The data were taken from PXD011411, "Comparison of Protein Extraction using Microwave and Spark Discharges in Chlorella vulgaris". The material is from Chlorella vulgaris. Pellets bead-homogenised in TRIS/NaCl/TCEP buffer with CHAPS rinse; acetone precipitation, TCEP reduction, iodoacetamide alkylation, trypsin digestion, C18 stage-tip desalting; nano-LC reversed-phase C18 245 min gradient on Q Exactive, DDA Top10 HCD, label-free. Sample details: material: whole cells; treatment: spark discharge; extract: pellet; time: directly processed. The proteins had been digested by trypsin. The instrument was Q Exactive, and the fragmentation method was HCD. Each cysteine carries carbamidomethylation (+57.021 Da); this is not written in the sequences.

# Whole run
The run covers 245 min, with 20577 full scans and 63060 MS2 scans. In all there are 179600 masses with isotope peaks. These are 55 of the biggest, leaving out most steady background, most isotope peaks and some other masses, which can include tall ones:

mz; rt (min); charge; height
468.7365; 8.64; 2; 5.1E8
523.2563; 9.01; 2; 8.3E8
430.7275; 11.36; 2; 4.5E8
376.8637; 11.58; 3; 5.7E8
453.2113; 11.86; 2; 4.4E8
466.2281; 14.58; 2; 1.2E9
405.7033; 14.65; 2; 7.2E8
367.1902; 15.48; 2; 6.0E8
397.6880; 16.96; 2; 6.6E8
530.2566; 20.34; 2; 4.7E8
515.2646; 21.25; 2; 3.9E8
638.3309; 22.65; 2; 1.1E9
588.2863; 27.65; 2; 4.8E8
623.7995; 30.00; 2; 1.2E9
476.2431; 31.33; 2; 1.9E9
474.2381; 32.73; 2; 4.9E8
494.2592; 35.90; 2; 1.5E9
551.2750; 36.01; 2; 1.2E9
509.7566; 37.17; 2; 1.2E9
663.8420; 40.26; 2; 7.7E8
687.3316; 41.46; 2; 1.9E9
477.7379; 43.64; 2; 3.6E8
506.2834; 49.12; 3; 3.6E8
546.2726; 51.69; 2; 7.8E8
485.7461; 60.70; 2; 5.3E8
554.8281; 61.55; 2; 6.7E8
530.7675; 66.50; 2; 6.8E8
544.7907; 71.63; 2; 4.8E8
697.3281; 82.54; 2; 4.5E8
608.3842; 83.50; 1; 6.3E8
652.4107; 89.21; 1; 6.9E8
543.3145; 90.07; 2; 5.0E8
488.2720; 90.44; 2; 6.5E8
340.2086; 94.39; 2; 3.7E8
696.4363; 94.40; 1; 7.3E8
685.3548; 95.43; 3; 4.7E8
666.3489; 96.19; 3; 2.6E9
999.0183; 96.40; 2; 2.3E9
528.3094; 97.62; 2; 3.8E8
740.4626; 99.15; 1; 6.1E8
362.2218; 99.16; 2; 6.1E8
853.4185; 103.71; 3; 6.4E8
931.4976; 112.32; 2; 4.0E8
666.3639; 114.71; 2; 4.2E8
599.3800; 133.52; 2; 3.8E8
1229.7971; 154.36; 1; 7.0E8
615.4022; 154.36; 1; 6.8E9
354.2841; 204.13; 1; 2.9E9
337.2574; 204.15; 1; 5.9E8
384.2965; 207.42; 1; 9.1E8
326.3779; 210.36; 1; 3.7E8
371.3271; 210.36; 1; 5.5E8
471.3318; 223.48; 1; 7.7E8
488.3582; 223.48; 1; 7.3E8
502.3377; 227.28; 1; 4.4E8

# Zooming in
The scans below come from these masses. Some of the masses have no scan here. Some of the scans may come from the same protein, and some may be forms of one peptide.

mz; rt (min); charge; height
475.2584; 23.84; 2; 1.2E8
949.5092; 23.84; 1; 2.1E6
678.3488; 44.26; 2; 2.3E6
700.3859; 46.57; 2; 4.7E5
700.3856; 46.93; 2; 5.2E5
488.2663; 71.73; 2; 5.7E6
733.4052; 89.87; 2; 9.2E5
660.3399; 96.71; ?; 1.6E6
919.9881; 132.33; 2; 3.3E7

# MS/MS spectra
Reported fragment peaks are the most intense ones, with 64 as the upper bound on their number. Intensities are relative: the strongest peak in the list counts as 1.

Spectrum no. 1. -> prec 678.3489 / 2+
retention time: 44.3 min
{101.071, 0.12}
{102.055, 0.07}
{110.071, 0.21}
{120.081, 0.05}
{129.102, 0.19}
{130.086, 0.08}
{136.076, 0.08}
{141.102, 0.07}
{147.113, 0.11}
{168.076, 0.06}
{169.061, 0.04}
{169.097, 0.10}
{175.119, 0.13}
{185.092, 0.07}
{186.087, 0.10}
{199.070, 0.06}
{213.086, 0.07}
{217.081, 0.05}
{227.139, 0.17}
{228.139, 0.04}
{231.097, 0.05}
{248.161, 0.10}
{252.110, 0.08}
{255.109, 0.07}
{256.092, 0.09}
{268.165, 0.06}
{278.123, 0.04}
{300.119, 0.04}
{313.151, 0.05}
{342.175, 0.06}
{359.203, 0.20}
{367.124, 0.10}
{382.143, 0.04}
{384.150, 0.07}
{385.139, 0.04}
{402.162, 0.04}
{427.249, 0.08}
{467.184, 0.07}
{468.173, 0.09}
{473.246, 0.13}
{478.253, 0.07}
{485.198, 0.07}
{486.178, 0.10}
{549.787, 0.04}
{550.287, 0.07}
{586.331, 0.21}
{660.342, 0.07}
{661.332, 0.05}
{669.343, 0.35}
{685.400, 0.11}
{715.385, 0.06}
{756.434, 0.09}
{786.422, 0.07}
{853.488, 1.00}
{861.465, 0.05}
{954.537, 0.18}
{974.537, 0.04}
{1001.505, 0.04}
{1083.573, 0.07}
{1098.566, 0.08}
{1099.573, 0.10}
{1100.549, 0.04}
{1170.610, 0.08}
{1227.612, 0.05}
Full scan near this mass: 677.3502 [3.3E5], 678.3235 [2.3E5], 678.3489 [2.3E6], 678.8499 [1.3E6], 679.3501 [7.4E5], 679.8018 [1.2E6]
Peptide: QGSETPAVLNPSR, probability 99%
From: Uncharacterized protein (D9Q98_003476, A0A9D4YYJ2)
Matched peaks:
{101.071, 0.12} "a1"
{102.055, 0.07} "imm(E)"
{110.071, 0.21} "?"
{120.081, 0.05} "?"
{129.102, 0.19} "?"
{130.086, 0.08} "?"
{136.076, 0.08} "?"
{141.102, 0.07} "int(PA-CO)"
{147.113, 0.11} "?"
{168.076, 0.06} "b2-H2O"
{169.061, 0.04} "b2-NH3"
{169.097, 0.10} "int(PA)"
{175.119, 0.13} "y1"
{185.092, 0.07} "int(PS)"
{186.087, 0.10} "b2"
{199.070, 0.06} "int(SE-H2O)"
{213.086, 0.07} "int(ET-H2O)"
{217.081, 0.05} "int(SE)"
{227.139, 0.17} "?"
{228.139, 0.04} "?"
{231.097, 0.05} "int(ET)"
{248.161, 0.10} "?"
{252.110, 0.08} "?"
{255.109, 0.07} "b3-H2O"
{256.092, 0.09} "b3-NH3"
{268.165, 0.06} "int(PAV)"
{278.123, 0.04} "?"
{300.119, 0.04} "?"
{313.151, 0.05} "?"
{342.175, 0.06} "y3-NH3"
{359.203, 0.20} "y3"
{367.124, 0.10} "?"
{382.143, 0.04} "?"
{384.150, 0.07} "b4-H2O"
{385.139, 0.04} "b4-NH3"
{402.162, 0.04} "b4"
{427.249, 0.08} "y8++"
{467.184, 0.07} "?"
{468.173, 0.09} "?"
{473.246, 0.13} "y4"
{478.253, 0.07} "?"
{485.198, 0.07} "b5-H2O"
{486.178, 0.10} "b5-NH3"
{549.787, 0.04} "?"
{550.287, 0.07} "?"
{586.331, 0.21} "y5"
{660.342, 0.07} "?"
{661.332, 0.05} "?"
{669.343, 0.35} "parent-H2O++"
{685.400, 0.11} "y6"
{715.385, 0.06} "?"
{756.434, 0.09} "y7"
{786.422, 0.07} "?"
{853.488, 1.00} "y8"
{861.465, 0.05} "?"
{954.537, 0.18} "y9"
{974.537, 0.04} "?"
{1001.505, 0.04} "?"
{1083.573, 0.07} "y10"
{1098.566, 0.08} "?"
{1099.573, 0.10} "?"
{1100.549, 0.04} "?"
{1170.610, 0.08} "y11"
{1227.612, 0.05} "?"

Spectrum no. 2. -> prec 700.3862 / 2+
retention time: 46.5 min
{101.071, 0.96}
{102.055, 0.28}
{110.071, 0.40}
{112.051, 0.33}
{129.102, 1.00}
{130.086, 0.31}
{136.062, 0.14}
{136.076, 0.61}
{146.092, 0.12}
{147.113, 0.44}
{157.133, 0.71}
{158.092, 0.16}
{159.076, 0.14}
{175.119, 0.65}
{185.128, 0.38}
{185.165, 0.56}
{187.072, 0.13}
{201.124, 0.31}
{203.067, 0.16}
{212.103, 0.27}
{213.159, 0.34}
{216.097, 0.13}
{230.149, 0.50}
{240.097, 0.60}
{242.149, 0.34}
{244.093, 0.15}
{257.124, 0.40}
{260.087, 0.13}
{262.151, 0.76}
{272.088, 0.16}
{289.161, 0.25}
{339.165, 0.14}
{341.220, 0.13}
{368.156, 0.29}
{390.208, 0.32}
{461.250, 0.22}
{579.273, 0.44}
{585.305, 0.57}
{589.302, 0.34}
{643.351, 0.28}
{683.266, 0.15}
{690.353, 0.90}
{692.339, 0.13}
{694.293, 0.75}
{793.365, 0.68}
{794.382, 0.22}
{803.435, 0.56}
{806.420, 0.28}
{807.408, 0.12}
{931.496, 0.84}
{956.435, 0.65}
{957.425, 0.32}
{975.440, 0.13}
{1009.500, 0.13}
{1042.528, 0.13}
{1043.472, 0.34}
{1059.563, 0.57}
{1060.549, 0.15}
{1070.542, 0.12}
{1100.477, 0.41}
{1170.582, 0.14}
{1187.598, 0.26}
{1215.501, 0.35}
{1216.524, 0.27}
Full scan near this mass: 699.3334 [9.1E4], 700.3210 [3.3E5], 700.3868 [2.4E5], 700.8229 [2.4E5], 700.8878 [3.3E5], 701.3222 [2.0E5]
Peptide: VLQQQLTQATGGR, probability 99%
From: Uncharacterized protein (D9Q98_006593, A0A9D4TKQ9)
Matched peaks:
{101.071, 0.96} "imm(Q)"
{102.055, 0.28} "?"
{110.071, 0.40} "?"
{112.051, 0.33} "?"
{129.102, 1.00} "?"
{130.086, 0.31} "?"
{136.062, 0.14} "?"
{136.076, 0.61} "?"
{146.092, 0.12} "?"
{147.113, 0.44} "?"
{157.133, 0.71} "?"
{158.092, 0.16} "y1-NH3"
{159.076, 0.14} "?"
{175.119, 0.65} "y1"
{185.128, 0.38} "?"
{185.165, 0.56} "a2"
{187.072, 0.13} "?"
{201.124, 0.31} "?"
{203.067, 0.16} "?"
{212.103, 0.27} "?"
{213.159, 0.34} "b2"
{216.097, 0.13} "int(TGG)"
{230.149, 0.50} "?"
{240.097, 0.60} "?"
{242.149, 0.34} "?"
{244.093, 0.15} "?"
{257.124, 0.40} "?"
{260.087, 0.13} "?"
{262.151, 0.76} "?"
{272.088, 0.16} "?"
{289.161, 0.25} "y3"
{339.165, 0.14} "?"
{341.220, 0.13} "b3"
{368.156, 0.29} "?"
{390.208, 0.32} "y4"
{461.250, 0.22} "y5"
{579.273, 0.44} "?"
{585.305, 0.57} "y11-H2O++"
{589.302, 0.34} "y6"
{643.351, 0.28} "?"
{683.266, 0.15} "?"
{690.353, 0.90} "y7"
{692.339, 0.13} "?"
{694.293, 0.75} "?"
{793.365, 0.68} "?"
{794.382, 0.22} "?"
{803.435, 0.56} "y8"
{806.420, 0.28} "?"
{807.408, 0.12} "?"
{931.496, 0.84} "y9"
{956.435, 0.65} "?"
{957.425, 0.32} "?"
{975.440, 0.13} "?"
{1009.500, 0.13} "?"
{1042.528, 0.13} "y10-NH3"
{1043.472, 0.34} "?"
{1059.563, 0.57} "y10"
{1060.549, 0.15} "?"
{1070.542, 0.12} "?"
{1100.477, 0.41} "?"
{1170.582, 0.14} "y11-NH3"
{1187.598, 0.26} "y11"
{1215.501, 0.35} "?"
{1216.524, 0.27} "?"
Probable second peptide in the scan: LADGSYVDTTDSR, charge 2, m/z 700.32; its peaks: 185.128 b2; 262.151 y2; 579.273 y5; 793.365 y7; 956.435 y8; 1100.477 y10

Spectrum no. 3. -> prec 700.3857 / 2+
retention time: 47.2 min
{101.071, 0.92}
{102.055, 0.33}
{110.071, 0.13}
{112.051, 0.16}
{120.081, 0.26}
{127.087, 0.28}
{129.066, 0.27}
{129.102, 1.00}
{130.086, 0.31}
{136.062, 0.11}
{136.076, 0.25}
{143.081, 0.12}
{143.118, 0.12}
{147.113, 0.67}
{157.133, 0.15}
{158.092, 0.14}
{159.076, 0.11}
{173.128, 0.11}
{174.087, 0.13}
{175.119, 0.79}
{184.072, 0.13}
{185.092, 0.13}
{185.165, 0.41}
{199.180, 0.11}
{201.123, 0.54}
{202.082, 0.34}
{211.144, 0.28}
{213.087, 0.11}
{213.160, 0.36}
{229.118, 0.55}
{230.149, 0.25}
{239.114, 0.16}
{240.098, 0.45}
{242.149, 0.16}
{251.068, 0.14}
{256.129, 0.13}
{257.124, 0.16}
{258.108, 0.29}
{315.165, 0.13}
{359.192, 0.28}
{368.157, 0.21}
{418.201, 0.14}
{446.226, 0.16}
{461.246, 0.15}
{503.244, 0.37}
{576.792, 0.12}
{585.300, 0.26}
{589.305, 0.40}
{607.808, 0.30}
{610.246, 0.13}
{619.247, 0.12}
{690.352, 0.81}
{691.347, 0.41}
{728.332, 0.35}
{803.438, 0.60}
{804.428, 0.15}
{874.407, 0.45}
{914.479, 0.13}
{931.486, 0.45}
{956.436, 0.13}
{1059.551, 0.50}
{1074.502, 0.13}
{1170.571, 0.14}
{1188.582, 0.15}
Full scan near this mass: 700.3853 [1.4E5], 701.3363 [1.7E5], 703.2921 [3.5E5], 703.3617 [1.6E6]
Same precursor as scan 2. The peaks in common include that scan's b2, y1, y5, y6, y7, y8, y9 and y10.
Peptide: VLQQQLTQATGGR, probability 99%
From: Uncharacterized protein (D9Q98_006593, A0A9D4TKQ9)
Matched peaks:
{101.071, 0.92} "imm(Q)"
{102.055, 0.33} "?"
{110.071, 0.13} "?"
{112.051, 0.16} "?"
{120.081, 0.26} "?"
{127.087, 0.28} "?"
{129.066, 0.27} "?"
{129.102, 1.00} "?"
{130.086, 0.31} "?"
{136.062, 0.11} "?"
{136.076, 0.25} "?"
{143.081, 0.12} "?"
{143.118, 0.12} "?"
{147.113, 0.67} "?"
{157.133, 0.15} "?"
{158.092, 0.14} "y1-NH3"
{159.076, 0.11} "?"
{173.128, 0.11} "?"
{174.087, 0.13} "?"
{175.119, 0.79} "y1"
{184.072, 0.13} "?"
{185.092, 0.13} "?"
{185.165, 0.41} "a2"
{199.180, 0.11} "?"
{201.123, 0.54} "?"
{202.082, 0.34} "?"
{211.144, 0.28} "?"
{213.087, 0.11} "?"
{213.160, 0.36} "b2"
{229.118, 0.55} "?"
{230.149, 0.25} "?"
{239.114, 0.16} "?"
{240.098, 0.45} "?"
{242.149, 0.16} "?"
{251.068, 0.14} "?"
{256.129, 0.13} "?"
{257.124, 0.16} "?"
{258.108, 0.29} "?"
{315.165, 0.13} "?"
{359.192, 0.28} "?"
{368.157, 0.21} "?"
{418.201, 0.14} "?"
{446.226, 0.16} "?"
{461.246, 0.15} "y5"
{503.244, 0.37} "?"
{576.792, 0.12} "?"
{585.300, 0.26} "y11-H2O++"
{589.305, 0.40} "y6"
{607.808, 0.30} "?"
{610.246, 0.13} "?"
{619.247, 0.12} "?"
{690.352, 0.81} "y7"
{691.347, 0.41} "?"
{728.332, 0.35} "?"
{803.438, 0.60} "y8"
{804.428, 0.15} "?"
{874.407, 0.45} "?"
{914.479, 0.13} "?"
{931.486, 0.45} "y9"
{956.436, 0.13} "?"
{1059.551, 0.50} "y10"
{1074.502, 0.13} "?"
{1170.571, 0.14} "?"
{1188.582, 0.15} "?"

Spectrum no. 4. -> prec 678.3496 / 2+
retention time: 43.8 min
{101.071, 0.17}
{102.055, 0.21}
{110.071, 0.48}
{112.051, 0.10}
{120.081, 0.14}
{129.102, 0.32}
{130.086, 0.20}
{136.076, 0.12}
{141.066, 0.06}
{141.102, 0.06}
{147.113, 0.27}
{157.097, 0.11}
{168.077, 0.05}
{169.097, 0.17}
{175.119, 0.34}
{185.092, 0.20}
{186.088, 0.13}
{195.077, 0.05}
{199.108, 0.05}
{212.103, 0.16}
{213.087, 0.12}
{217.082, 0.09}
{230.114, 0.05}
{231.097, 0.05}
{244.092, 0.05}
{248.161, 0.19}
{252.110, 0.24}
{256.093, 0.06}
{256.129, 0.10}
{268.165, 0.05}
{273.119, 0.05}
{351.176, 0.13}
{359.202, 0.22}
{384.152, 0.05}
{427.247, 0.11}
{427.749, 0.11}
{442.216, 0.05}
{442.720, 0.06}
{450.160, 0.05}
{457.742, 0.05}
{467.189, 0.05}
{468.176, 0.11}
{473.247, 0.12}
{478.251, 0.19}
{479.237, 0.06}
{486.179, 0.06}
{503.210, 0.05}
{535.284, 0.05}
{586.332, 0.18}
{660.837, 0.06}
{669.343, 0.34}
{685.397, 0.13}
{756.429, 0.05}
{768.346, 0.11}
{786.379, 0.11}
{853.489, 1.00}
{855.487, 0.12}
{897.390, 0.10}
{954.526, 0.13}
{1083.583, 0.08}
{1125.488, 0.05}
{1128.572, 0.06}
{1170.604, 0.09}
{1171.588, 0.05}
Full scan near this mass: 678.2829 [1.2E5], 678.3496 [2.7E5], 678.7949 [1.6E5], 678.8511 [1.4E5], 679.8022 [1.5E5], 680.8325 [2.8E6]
The same precursor as scan 1. Recurring here: scan 1's y5, y6, y7, y8, y8++, y9, y10 and y11.
Peptide: QGSETPAVLNPSR, probability 99%
From: Uncharacterized protein (D9Q98_003476, A0A9D4YYJ2)
Matched peaks:
{101.071, 0.17} "a1"
{102.055, 0.21} "imm(E)"
{110.071, 0.48} "?"
{112.051, 0.10} "?"
{120.081, 0.14} "?"
{129.102, 0.32} "?"
{130.086, 0.20} "?"
{136.076, 0.12} "?"
{141.066, 0.06} "?"
{141.102, 0.06} "?"
{147.113, 0.27} "?"
{157.097, 0.11} "?"
{168.077, 0.05} "b2-H2O"
{169.097, 0.17} "?"
{175.119, 0.34} "y1"
{185.092, 0.20} "?"
{186.088, 0.13} "b2"
{195.077, 0.05} "?"
{199.108, 0.05} "?"
{212.103, 0.16} "?"
{213.087, 0.12} "?"
{217.082, 0.09} "?"
{230.114, 0.05} "?"
{231.097, 0.05} "?"
{244.092, 0.05} "?"
{248.161, 0.19} "?"
{252.110, 0.24} "?"
{256.093, 0.06} "b3-NH3"
{256.129, 0.10} "?"
{268.165, 0.05} "int(PAV)"
{273.119, 0.05} "b3"
{351.176, 0.13} "?"
{359.202, 0.22} "y3"
{384.152, 0.05} "b4-H2O"
{427.247, 0.11} "y8++"
{427.749, 0.11} "y8++ isotope"
{442.216, 0.05} "?"
{442.720, 0.06} "?"
{450.160, 0.05} "?"
{457.742, 0.05} "?"
{467.189, 0.05} "?"
{468.176, 0.11} "?"
{473.247, 0.12} "y4"
{478.251, 0.19} "?"
{479.237, 0.06} "?"
{486.179, 0.06} "b5-NH3"
{503.210, 0.05} "b5"
{535.284, 0.05} "?"
{586.332, 0.18} "y5"
{660.837, 0.06} "?"
{669.343, 0.34} "parent-H2O++"
{685.397, 0.13} "y6"
{756.429, 0.05} "y7"
{768.346, 0.11} "?"
{786.379, 0.11} "?"
{853.489, 1.00} "y8"
{855.487, 0.12} "?"
{897.390, 0.10} "?"
{954.526, 0.13} "y9"
{1083.583, 0.08} "y10"
{1125.488, 0.05} "?"
{1128.572, 0.06} "?"
{1170.604, 0.09} "y11"
{1171.588, 0.05} "?"

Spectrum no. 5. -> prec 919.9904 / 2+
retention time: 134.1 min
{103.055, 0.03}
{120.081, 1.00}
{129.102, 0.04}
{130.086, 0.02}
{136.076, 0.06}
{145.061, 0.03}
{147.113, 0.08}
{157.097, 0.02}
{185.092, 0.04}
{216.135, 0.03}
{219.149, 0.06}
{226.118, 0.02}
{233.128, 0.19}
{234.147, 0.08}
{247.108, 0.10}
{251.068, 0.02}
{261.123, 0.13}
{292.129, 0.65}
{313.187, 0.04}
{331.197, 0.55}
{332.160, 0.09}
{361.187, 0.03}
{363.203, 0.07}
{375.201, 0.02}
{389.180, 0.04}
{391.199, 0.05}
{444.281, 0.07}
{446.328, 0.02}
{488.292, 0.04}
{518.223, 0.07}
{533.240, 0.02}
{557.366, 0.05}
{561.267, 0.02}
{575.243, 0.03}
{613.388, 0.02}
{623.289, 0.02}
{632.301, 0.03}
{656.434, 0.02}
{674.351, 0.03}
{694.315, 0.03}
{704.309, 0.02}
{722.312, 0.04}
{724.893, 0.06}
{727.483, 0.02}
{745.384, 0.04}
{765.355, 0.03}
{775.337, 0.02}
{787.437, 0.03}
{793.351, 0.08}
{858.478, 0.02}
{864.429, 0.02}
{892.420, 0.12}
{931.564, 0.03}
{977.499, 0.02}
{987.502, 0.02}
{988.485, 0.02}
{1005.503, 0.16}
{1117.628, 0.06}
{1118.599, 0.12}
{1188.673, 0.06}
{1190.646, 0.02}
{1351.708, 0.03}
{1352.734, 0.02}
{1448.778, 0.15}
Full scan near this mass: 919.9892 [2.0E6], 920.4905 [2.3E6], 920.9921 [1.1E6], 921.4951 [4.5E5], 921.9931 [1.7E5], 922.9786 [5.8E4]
Peptide: SGFVPYAGEGFAVLIPSK, probability 99%
From: PsbP C-terminal domain-containing protein (D9Q98_003781, A0A9D4YXG9)
Matched peaks:
{103.055, 0.03} "?"
{120.081, 1.00} "imm(F)"
{129.102, 0.04} "y1-H2O"
{130.086, 0.02} "y1-NH3"
{136.076, 0.06} "imm(Y)"
{145.061, 0.03} "b2"
{147.113, 0.08} "y1"
{157.097, 0.02} "int(PS-CO)"
{185.092, 0.04} "int(PS)"
{216.135, 0.03} "y2-H2O"
{219.149, 0.06} "?"
{226.118, 0.02} "?"
{233.128, 0.19} "int(PY-CO)"
{234.147, 0.08} "y2"
{247.108, 0.10} "?"
{251.068, 0.02} "?"
{261.123, 0.13} "int(PY)"
{292.129, 0.65} "b3"
{313.187, 0.04} "y3-H2O"
{331.197, 0.55} "y3"
{332.160, 0.09} "int(PYA)"
{361.187, 0.03} "?"
{363.203, 0.07} "a4"
{375.201, 0.02} "int(GFAV)"
{389.180, 0.04} "int(PYAG)"
{391.199, 0.05} "b4"
{444.281, 0.07} "y4"
{446.328, 0.02} "?"
{488.292, 0.04} "?"
{518.223, 0.07} "int(PYAGE)"
{533.240, 0.02} "?"
{557.366, 0.05} "y5"
{561.267, 0.02} "?"
{575.243, 0.03} "int(PYAGEG)"
{613.388, 0.02} "?"
{623.289, 0.02} "?"
{632.301, 0.03} "?"
{656.434, 0.02} "y6"
{674.351, 0.03} "?"
{694.315, 0.03} "?"
{704.309, 0.02} "?"
{722.312, 0.04} "?"
{724.893, 0.06} "y14++"
{727.483, 0.02} "?"
{745.384, 0.04} "?"
{765.355, 0.03} "?"
{775.337, 0.02} "?"
{787.437, 0.03} "?"
{793.351, 0.08} "?"
{858.478, 0.02} "?"
{864.429, 0.02} "?"
{892.420, 0.12} "?"
{931.564, 0.03} "y9"
{977.499, 0.02} "?"
{987.502, 0.02} "?"
{988.485, 0.02} "?"
{1005.503, 0.16} "?"
{1117.628, 0.06} "y11"
{1118.599, 0.12} "?"
{1188.673, 0.06} "y12"
{1190.646, 0.02} "?"
{1351.708, 0.03} "?"
{1352.734, 0.02} "?"
{1448.778, 0.15} "y14"

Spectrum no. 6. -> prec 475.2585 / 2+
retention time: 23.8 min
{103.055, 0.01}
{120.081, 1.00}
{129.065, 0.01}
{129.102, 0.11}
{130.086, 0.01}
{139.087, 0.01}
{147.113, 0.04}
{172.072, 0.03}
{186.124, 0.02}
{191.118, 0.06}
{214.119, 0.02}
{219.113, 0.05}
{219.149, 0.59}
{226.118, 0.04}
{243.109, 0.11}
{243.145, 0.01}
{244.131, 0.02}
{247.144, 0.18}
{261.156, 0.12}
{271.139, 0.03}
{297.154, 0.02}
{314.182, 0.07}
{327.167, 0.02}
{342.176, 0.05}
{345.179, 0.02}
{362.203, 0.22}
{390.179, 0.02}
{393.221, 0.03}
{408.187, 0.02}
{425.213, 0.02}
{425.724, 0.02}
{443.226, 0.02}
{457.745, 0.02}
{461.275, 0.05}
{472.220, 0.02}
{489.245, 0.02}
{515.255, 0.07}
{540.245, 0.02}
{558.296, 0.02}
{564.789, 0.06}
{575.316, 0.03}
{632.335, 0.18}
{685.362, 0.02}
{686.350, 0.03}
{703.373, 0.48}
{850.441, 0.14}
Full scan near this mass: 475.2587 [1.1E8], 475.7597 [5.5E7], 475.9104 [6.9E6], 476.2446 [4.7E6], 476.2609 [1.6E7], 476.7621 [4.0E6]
Peptide: VFAGNVTNK, probability 99%
From: PsbP C-terminal domain-containing protein (D9Q98_003781, A0A9D4YXG9)
Matched peaks:
{103.055, 0.01} "?"
{120.081, 1.00} "imm(F)"
{129.065, 0.01} "int(AG)"
{129.102, 0.11} "y1-H2O"
{130.086, 0.01} "y1-NH3"
{139.087, 0.01} "?"
{147.113, 0.04} "y1"
{172.072, 0.03} "int(GN)"
{186.124, 0.02} "int(NV-CO)"
{191.118, 0.06} "int(FA-CO)"
{214.119, 0.02} "int(NV)"
{219.113, 0.05} "int(FA)"
{219.149, 0.59} "a2"
{226.118, 0.04} "?"
{243.109, 0.11} "int(AGN)"
{243.145, 0.01} "y2-H2O"
{244.131, 0.02} "y2-NH3"
{247.144, 0.18} "b2"
{261.156, 0.12} "y2"
{271.139, 0.03} "int(GNV)"
{297.154, 0.02} "?"
{314.182, 0.07} "?"
{327.167, 0.02} "?"
{342.176, 0.05} "int(AGNV)"
{345.179, 0.02} "y3-NH3"
{362.203, 0.22} "y3"
{390.179, 0.02} "int(FAGN)"
{393.221, 0.03} "?"
{408.187, 0.02} "?"
{425.213, 0.02} "?"
{425.724, 0.02} "y8++"
{443.226, 0.02} "?"
{457.745, 0.02} "?"
{461.275, 0.05} "y4"
{472.220, 0.02} "b5-NH3"
{489.245, 0.02} "b5"
{515.255, 0.07} "?"
{540.245, 0.02} "?"
{558.296, 0.02} "?"
{564.789, 0.06} "?"
{575.316, 0.03} "y5"
{632.335, 0.18} "y6"
{685.362, 0.02} "y7-H2O"
{686.350, 0.03} "y7-NH3"
{703.373, 0.48} "y7"
{850.441, 0.14} "y8"

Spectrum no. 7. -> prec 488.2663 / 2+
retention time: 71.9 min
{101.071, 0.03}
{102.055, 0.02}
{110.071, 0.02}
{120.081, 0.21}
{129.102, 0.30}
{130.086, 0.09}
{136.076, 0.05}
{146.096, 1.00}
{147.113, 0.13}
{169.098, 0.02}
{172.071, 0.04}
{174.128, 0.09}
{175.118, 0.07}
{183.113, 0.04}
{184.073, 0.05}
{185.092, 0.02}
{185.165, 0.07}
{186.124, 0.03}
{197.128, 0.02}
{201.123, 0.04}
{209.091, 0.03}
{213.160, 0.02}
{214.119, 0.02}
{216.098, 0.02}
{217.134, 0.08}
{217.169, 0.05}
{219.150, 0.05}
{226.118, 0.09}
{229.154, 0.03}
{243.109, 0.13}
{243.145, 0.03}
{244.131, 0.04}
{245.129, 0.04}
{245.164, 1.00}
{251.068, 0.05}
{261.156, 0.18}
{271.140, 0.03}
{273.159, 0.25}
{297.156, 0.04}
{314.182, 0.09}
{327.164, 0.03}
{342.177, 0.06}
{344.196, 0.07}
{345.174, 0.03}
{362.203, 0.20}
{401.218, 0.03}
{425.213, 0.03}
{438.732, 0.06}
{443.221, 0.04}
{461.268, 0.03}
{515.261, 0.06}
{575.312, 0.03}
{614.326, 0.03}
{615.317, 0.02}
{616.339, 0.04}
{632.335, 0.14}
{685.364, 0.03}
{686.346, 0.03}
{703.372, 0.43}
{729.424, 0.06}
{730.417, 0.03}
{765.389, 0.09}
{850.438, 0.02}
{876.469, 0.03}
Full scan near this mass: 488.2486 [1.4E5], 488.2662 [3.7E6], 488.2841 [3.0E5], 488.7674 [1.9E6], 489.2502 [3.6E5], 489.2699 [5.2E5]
Compared with scan 6, the neutral mass is about 26.02 Da heavier. Shared peaks include scan 6's y1, y2, y3, y4, y5, y6, y7 and y8. Moved by the same mass: scan 6's b2 to 273.159, b5 to 515.261.
Peptide: (+26)-VFAGNVTNK, probability 85%
From: PsbP C-terminal domain-containing protein (D9Q98_003781, A0A9D4YXG9)
Matched peaks:
{101.071, 0.03} "?"
{102.055, 0.02} "?"
{110.071, 0.02} "?"
{120.081, 0.21} "imm(F)"
{129.102, 0.30} "y1-H2O"
{130.086, 0.09} "y1-NH3"
{136.076, 0.05} "?"
{146.096, 1.00} "?"
{147.113, 0.13} "y1"
{169.098, 0.02} "?"
{172.071, 0.04} "int(GN)"
{174.128, 0.09} "?"
{175.118, 0.07} "?"
{183.113, 0.04} "int(VT-H2O)"
{184.073, 0.05} "?"
{185.092, 0.02} "?"
{185.165, 0.07} "?"
{186.124, 0.03} "int(NV-CO)"
{197.128, 0.02} "?"
{201.123, 0.04} "int(VT)"
{209.091, 0.03} "?"
{213.160, 0.02} "?"
{214.119, 0.02} "int(NV)"
{216.098, 0.02} "int(TN)"
{217.134, 0.08} "?"
{217.169, 0.05} "?"
{219.150, 0.05} "?"
{226.118, 0.09} "?"
{229.154, 0.03} "?"
{243.109, 0.13} "int(AGN)"
{243.145, 0.03} "y2-H2O"
{244.131, 0.04} "y2-NH3"
{245.129, 0.04} "?"
{245.164, 1.00} "a2"
{251.068, 0.05} "?"
{261.156, 0.18} "y2"
{271.140, 0.03} "int(GNV)"
{273.159, 0.25} "b2"
{297.156, 0.04} "?"
{314.182, 0.09} "?"
{327.164, 0.03} "?"
{342.177, 0.06} "int(AGNV)"
{344.196, 0.07} "b3"
{345.174, 0.03} "y3-NH3"
{362.203, 0.20} "y3"
{401.218, 0.03} "b4"
{425.213, 0.03} "?"
{438.732, 0.06} "?"
{443.221, 0.04} "?"
{461.268, 0.03} "y4"
{515.261, 0.06} "b5"
{575.312, 0.03} "y5"
{614.326, 0.03} "b6"
{615.317, 0.02} "?"
{616.339, 0.04} "?"
{632.335, 0.14} "y6"
{685.364, 0.03} "y7-H2O"
{686.346, 0.03} "y7-NH3"
{703.372, 0.43} "y7"
{729.424, 0.06} "?"
{730.417, 0.03} "?"
{765.389, 0.09} "?"
{850.438, 0.02} "y8"
{876.469, 0.03} "?"

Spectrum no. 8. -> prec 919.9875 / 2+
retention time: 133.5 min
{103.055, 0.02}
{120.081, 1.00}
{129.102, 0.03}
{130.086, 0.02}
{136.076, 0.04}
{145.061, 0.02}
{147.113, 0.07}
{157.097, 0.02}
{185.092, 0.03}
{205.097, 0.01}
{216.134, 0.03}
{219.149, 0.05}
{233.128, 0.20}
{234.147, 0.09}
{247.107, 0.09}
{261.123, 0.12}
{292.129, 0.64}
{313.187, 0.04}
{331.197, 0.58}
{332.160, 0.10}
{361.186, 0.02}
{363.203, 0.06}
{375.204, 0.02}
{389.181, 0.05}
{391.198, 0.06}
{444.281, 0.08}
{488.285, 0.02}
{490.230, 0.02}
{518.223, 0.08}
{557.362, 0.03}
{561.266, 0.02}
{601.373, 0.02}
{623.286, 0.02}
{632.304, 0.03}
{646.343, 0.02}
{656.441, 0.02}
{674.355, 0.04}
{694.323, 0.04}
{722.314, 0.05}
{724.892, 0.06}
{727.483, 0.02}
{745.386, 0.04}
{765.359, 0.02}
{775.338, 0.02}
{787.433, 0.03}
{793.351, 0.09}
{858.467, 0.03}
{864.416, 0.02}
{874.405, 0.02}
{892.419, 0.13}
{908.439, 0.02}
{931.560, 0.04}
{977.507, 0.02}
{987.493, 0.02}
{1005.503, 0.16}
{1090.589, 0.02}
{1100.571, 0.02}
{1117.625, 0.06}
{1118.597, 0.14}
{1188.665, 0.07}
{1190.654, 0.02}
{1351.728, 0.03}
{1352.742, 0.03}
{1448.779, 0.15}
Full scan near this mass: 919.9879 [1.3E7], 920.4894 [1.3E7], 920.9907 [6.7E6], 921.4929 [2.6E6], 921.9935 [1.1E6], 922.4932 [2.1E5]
Same precursor as scan 5. Recurring here: that scan's y4, y5, y6, y9, y11, y12, y14 and y14++.
Peptide: SGFVPYAGEGFAVLIPSK, probability 99%
From: PsbP C-terminal domain-containing protein (D9Q98_003781, A0A9D4YXG9)
Matched peaks:
{103.055, 0.02} "?"
{120.081, 1.00} "imm(F)"
{129.102, 0.03} "y1-H2O"
{130.086, 0.02} "y1-NH3"
{136.076, 0.04} "imm(Y)"
{145.061, 0.02} "b2"
{147.113, 0.07} "y1"
{157.097, 0.02} "int(PS-CO)"
{185.092, 0.03} "int(PS)"
{205.097, 0.01} "int(GF)"
{216.134, 0.03} "y2-H2O"
{219.149, 0.05} "?"
{233.128, 0.20} "int(PY-CO)"
{234.147, 0.09} "y2"
{247.107, 0.09} "?"
{261.123, 0.12} "int(PY)"
{292.129, 0.64} "b3"
{313.187, 0.04} "y3-H2O"
{331.197, 0.58} "y3"
{332.160, 0.10} "int(PYA)"
{361.186, 0.02} "?"
{363.203, 0.06} "a4"
{375.204, 0.02} "int(GFAV)"
{389.181, 0.05} "int(PYAG)"
{391.198, 0.06} "b4"
{444.281, 0.08} "y4"
{488.285, 0.02} "?"
{490.230, 0.02} "?"
{518.223, 0.08} "int(PYAGE)"
{557.362, 0.03} "y5"
{561.266, 0.02} "?"
{601.373, 0.02} "?"
{623.286, 0.02} "?"
{632.304, 0.03} "?"
{646.343, 0.02} "?"
{656.441, 0.02} "y6"
{674.355, 0.04} "?"
{694.323, 0.04} "?"
{722.314, 0.05} "?"
{724.892, 0.06} "y14++"
{727.483, 0.02} "?"
{745.386, 0.04} "?"
{765.359, 0.02} "?"
{775.338, 0.02} "?"
{787.433, 0.03} "?"
{793.351, 0.09} "?"
{858.467, 0.03} "?"
{864.416, 0.02} "?"
{874.405, 0.02} "?"
{892.419, 0.13} "?"
{908.439, 0.02} "?"
{931.560, 0.04} "y9"
{977.507, 0.02} "?"
{987.493, 0.02} "?"
{1005.503, 0.16} "?"
{1090.589, 0.02} "?"
{1100.571, 0.02} "?"
{1117.625, 0.06} "y11"
{1118.597, 0.14} "?"
{1188.665, 0.07} "y12"
{1190.654, 0.02} "?"
{1351.728, 0.03} "y13"
{1352.742, 0.03} "y13 isotope"
{1448.779, 0.15} "y14"

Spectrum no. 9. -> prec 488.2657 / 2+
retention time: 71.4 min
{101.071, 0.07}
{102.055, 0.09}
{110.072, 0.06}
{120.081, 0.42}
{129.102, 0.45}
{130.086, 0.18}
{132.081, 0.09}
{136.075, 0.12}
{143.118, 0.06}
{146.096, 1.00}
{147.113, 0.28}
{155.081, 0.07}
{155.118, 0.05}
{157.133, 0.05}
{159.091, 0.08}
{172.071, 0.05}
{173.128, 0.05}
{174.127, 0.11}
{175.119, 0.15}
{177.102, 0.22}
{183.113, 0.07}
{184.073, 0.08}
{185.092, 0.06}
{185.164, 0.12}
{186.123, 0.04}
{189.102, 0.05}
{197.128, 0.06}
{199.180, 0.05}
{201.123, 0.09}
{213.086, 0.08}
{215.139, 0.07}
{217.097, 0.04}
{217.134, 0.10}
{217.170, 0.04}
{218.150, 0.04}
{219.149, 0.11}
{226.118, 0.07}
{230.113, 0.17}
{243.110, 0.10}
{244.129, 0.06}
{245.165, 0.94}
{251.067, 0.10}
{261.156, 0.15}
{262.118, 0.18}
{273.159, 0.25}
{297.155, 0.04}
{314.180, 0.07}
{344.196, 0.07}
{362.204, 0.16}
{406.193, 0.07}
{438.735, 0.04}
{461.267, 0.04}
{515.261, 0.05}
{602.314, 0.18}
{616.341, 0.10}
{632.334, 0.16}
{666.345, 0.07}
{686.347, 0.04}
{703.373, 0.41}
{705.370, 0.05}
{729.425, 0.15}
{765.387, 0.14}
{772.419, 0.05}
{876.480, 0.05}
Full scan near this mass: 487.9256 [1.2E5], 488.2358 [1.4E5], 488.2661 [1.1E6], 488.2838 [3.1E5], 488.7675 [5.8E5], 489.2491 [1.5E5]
Same precursor as scan 7. Shared peaks include that scan's b3, b5, y1, y2, y3, y4, y6 and y7.
Peptide: (+26)-VFAGNVTNK, probability 85%
From: PsbP C-terminal domain-containing protein (D9Q98_003781, A0A9D4YXG9)
Matched peaks:
{101.071, 0.07} "?"
{102.055, 0.09} "?"
{110.072, 0.06} "?"
{120.081, 0.42} "imm(F)"
{129.102, 0.45} "y1-H2O"
{130.086, 0.18} "y1-NH3"
{132.081, 0.09} "?"
{136.075, 0.12} "?"
{143.118, 0.06} "?"
{146.096, 1.00} "?"
{147.113, 0.28} "y1"
{155.081, 0.07} "?"
{155.118, 0.05} "?"
{157.133, 0.05} "?"
{159.091, 0.08} "?"
{172.071, 0.05} "?"
{173.128, 0.05} "?"
{174.127, 0.11} "?"
{175.119, 0.15} "?"
{177.102, 0.22} "?"
{183.113, 0.07} "?"
{184.073, 0.08} "?"
{185.092, 0.06} "?"
{185.164, 0.12} "?"
{186.123, 0.04} "?"
{189.102, 0.05} "?"
{197.128, 0.06} "?"
{199.180, 0.05} "?"
{201.123, 0.09} "?"
{213.086, 0.08} "?"
{215.139, 0.07} "?"
{217.097, 0.04} "?"
{217.134, 0.10} "?"
{217.170, 0.04} "?"
{218.150, 0.04} "?"
{219.149, 0.11} "?"
{226.118, 0.07} "?"
{230.113, 0.17} "?"
{243.110, 0.10} "int(AGN)"
{244.129, 0.06} "y2-NH3"
{245.165, 0.94} "a2"
{251.067, 0.10} "?"
{261.156, 0.15} "y2"
{262.118, 0.18} "?"
{273.159, 0.25} "b2"
{297.155, 0.04} "?"
{314.180, 0.07} "?"
{344.196, 0.07} "b3"
{362.204, 0.16} "y3"
{406.193, 0.07} "?"
{438.735, 0.04} "?"
{461.267, 0.04} "y4"
{515.261, 0.05} "b5"
{602.314, 0.18} "?"
{616.341, 0.10} "?"
{632.334, 0.16} "y6"
{666.345, 0.07} "?"
{686.347, 0.04} "y7-NH3"
{703.373, 0.41} "y7"
{705.370, 0.05} "?"
{729.425, 0.15} "?"
{765.387, 0.14} "?"
{772.419, 0.05} "?"
{876.480, 0.05} "?"

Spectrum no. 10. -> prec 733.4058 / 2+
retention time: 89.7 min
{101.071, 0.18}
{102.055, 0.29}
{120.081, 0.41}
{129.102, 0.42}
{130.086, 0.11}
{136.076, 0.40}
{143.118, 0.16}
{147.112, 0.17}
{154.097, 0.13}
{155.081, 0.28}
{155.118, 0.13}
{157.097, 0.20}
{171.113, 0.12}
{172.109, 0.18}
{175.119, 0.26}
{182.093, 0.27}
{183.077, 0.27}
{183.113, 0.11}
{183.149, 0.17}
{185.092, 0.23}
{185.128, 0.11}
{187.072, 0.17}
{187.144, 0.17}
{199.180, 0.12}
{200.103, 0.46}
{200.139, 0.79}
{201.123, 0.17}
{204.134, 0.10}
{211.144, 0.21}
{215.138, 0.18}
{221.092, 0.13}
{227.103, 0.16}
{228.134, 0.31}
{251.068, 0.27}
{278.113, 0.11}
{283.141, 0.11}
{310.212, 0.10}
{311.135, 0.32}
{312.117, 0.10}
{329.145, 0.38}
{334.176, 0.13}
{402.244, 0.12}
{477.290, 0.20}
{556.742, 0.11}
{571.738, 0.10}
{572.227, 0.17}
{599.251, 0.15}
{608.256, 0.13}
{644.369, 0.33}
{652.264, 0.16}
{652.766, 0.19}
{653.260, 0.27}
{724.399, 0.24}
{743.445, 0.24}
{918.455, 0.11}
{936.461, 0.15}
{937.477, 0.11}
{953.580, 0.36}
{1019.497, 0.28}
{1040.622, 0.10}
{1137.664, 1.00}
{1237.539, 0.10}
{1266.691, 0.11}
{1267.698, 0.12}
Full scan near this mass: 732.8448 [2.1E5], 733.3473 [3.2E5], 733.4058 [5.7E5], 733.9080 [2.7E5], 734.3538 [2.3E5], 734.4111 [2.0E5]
Peptide: QAEPSPLVLELNR, probability 99%
From: Uncharacterized protein (D9Q98_006593, A0A9D4TKQ9)
Matched peaks:
{101.071, 0.18} "a1"
{102.055, 0.29} "imm(E)"
{120.081, 0.41} "?"
{129.102, 0.42} "?"
{130.086, 0.11} "?"
{136.076, 0.40} "?"
{143.118, 0.16} "?"
{147.112, 0.17} "?"
{154.097, 0.13} "?"
{155.081, 0.28} "?"
{155.118, 0.13} "?"
{157.097, 0.20} "?"
{171.113, 0.12} "?"
{172.109, 0.18} "a2"
{175.119, 0.26} "y1"
{182.093, 0.27} "b2-H2O"
{183.077, 0.27} "b2-NH3"
{183.113, 0.11} "?"
{183.149, 0.17} "?"
{185.092, 0.23} "?"
{185.128, 0.11} "?"
{187.072, 0.17} "?"
{187.144, 0.17} "?"
{199.180, 0.12} "?"
{200.103, 0.46} "b2"
{200.139, 0.79} "?"
{201.123, 0.17} "?"
{204.134, 0.10} "?"
{211.144, 0.21} "?"
{215.138, 0.18} "?"
{221.092, 0.13} "?"
{227.103, 0.16} "?"
{228.134, 0.31} "?"
{251.068, 0.27} "?"
{278.113, 0.11} "?"
{283.141, 0.11} "?"
{310.212, 0.10} "int(PLV)"
{311.135, 0.32} "b3-H2O"
{312.117, 0.10} "b3-NH3"
{329.145, 0.38} "b3"
{334.176, 0.13} "?"
{402.244, 0.12} "y3"
{477.290, 0.20} "y8++"
{556.742, 0.11} "?"
{571.738, 0.10} "?"
{572.227, 0.17} "?"
{599.251, 0.15} "?"
{608.256, 0.13} "?"
{644.369, 0.33} "y5"
{652.264, 0.16} "?"
{652.766, 0.19} "?"
{653.260, 0.27} "?"
{724.399, 0.24} "parent-H2O++"
{743.445, 0.24} "y6"
{918.455, 0.11} "?"
{936.461, 0.15} "?"
{937.477, 0.11} "?"
{953.580, 0.36} "y8"
{1019.497, 0.28} "?"
{1040.622, 0.10} "y9"
{1137.664, 1.00} "y10"
{1237.539, 0.10} "?"
{1266.691, 0.11} "y11"
{1267.698, 0.12} "y11 isotope"

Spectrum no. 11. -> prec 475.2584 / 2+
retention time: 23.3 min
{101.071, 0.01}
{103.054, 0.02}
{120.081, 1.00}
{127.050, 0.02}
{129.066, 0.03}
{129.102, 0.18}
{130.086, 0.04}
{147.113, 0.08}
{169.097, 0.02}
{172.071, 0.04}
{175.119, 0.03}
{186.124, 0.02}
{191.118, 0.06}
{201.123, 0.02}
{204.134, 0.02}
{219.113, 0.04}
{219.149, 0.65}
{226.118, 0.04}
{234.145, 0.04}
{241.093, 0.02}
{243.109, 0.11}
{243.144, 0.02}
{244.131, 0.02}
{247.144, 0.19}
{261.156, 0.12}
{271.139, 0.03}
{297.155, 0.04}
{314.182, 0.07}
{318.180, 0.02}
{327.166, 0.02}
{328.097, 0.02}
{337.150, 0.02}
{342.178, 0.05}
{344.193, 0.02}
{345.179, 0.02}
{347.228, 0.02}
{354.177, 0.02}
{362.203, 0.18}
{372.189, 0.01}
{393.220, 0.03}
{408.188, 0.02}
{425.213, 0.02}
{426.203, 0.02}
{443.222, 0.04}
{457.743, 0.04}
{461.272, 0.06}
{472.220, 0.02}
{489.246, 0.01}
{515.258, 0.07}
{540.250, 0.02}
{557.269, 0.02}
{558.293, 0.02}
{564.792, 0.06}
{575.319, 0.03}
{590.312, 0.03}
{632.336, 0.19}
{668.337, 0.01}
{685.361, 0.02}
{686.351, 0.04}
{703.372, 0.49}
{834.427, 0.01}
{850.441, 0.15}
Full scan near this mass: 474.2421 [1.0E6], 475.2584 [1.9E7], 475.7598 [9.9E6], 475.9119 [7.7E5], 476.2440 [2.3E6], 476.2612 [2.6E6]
Same precursor as scan 6. Shared peaks include that scan's y1, y2, y3, y4, y5, y6, y7 and y8.
Peptide: VFAGNVTNK, probability 99%
From: PsbP C-terminal domain-containing protein (D9Q98_003781, A0A9D4YXG9)
Matched peaks:
{101.071, 0.01} "int(AG-CO)"
{103.054, 0.02} "?"
{120.081, 1.00} "imm(F)"
{127.050, 0.02} "?"
{129.066, 0.03} "int(AG)"
{129.102, 0.18} "y1-H2O"
{130.086, 0.04} "y1-NH3"
{147.113, 0.08} "y1"
{169.097, 0.02} "?"
{172.071, 0.04} "int(GN)"
{175.119, 0.03} "?"
{186.124, 0.02} "?"
{191.118, 0.06} "int(FA-CO)"
{201.123, 0.02} "int(VT)"
{204.134, 0.02} "?"
{219.113, 0.04} "int(FA)"
{219.149, 0.65} "a2"
{226.118, 0.04} "?"
{234.145, 0.04} "?"
{241.093, 0.02} "?"
{243.109, 0.11} "int(AGN)"
{243.144, 0.02} "y2-H2O"
{244.131, 0.02} "y2-NH3"
{247.144, 0.19} "b2"
{261.156, 0.12} "y2"
{271.139, 0.03} "int(GNV)"
{297.155, 0.04} "?"
{314.182, 0.07} "?"
{318.180, 0.02} "b3"
{327.166, 0.02} "?"
{328.097, 0.02} "?"
{337.150, 0.02} "?"
{342.178, 0.05} "int(AGNV)"
{344.193, 0.02} "y3-H2O"
{345.179, 0.02} "y3-NH3"
{347.228, 0.02} "?"
{354.177, 0.02} "?"
{362.203, 0.18} "y3"
{372.189, 0.01} "int(GNVT)"
{393.220, 0.03} "?"
{408.188, 0.02} "?"
{425.213, 0.02} "?"
{426.203, 0.02} "?"
{443.222, 0.04} "?"
{457.743, 0.04} "?"
{461.272, 0.06} "y4"
{472.220, 0.02} "b5-NH3"
{489.246, 0.01} "b5"
{515.258, 0.07} "?"
{540.250, 0.02} "?"
{557.269, 0.02} "?"
{558.293, 0.02} "y5-NH3"
{564.792, 0.06} "?"
{575.319, 0.03} "y5"
{590.312, 0.03} "?"
{632.336, 0.19} "y6"
{668.337, 0.01} "?"
{685.361, 0.02} "y7-H2O"
{686.351, 0.04} "y7-NH3"
{703.372, 0.49} "y7"
{834.427, 0.01} "?"
{850.441, 0.15} "y8"

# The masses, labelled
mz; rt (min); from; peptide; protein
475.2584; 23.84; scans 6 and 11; VFAGNVTNK; PsbP C-terminal domain-containing protein (A0A9D4YXG9)
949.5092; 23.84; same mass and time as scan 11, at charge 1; VFAGNVTNK; PsbP C-terminal domain-containing protein (A0A9D4YXG9)
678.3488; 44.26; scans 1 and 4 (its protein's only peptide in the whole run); QGSETPAVLNPSR; Uncharacterized protein (A0A9D4YYJ2) (rests on one peptide)
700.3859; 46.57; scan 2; VLQQQLTQATGGR; Uncharacterized protein (A0A9D4TKQ9)
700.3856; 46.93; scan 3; VLQQQLTQATGGR; Uncharacterized protein (A0A9D4TKQ9)
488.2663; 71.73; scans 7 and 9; (+26)-VFAGNVTNK; PsbP C-terminal domain-containing protein (A0A9D4YXG9)
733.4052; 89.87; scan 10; QAEPSPLVLELNR; Uncharacterized protein (A0A9D4TKQ9)
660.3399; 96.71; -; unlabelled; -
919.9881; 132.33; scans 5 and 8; SGFVPYAGEGFAVLIPSK; PsbP C-terminal domain-containing protein (A0A9D4YXG9)

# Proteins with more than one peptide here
- Scans 2, 3 and 10: 2 peptides of Uncharacterized protein (D9Q98_006593, A0A9D4TKQ9). These scans cover residues 21-33 and 219-231 of its 810 residues.
- Scans 5, 6, 7, 8, 9 and 11: 2 peptides of PsbP C-terminal domain-containing protein (D9Q98_003781, A0A9D4YXG9). These scans cover residues 68-94 of its 249 residues.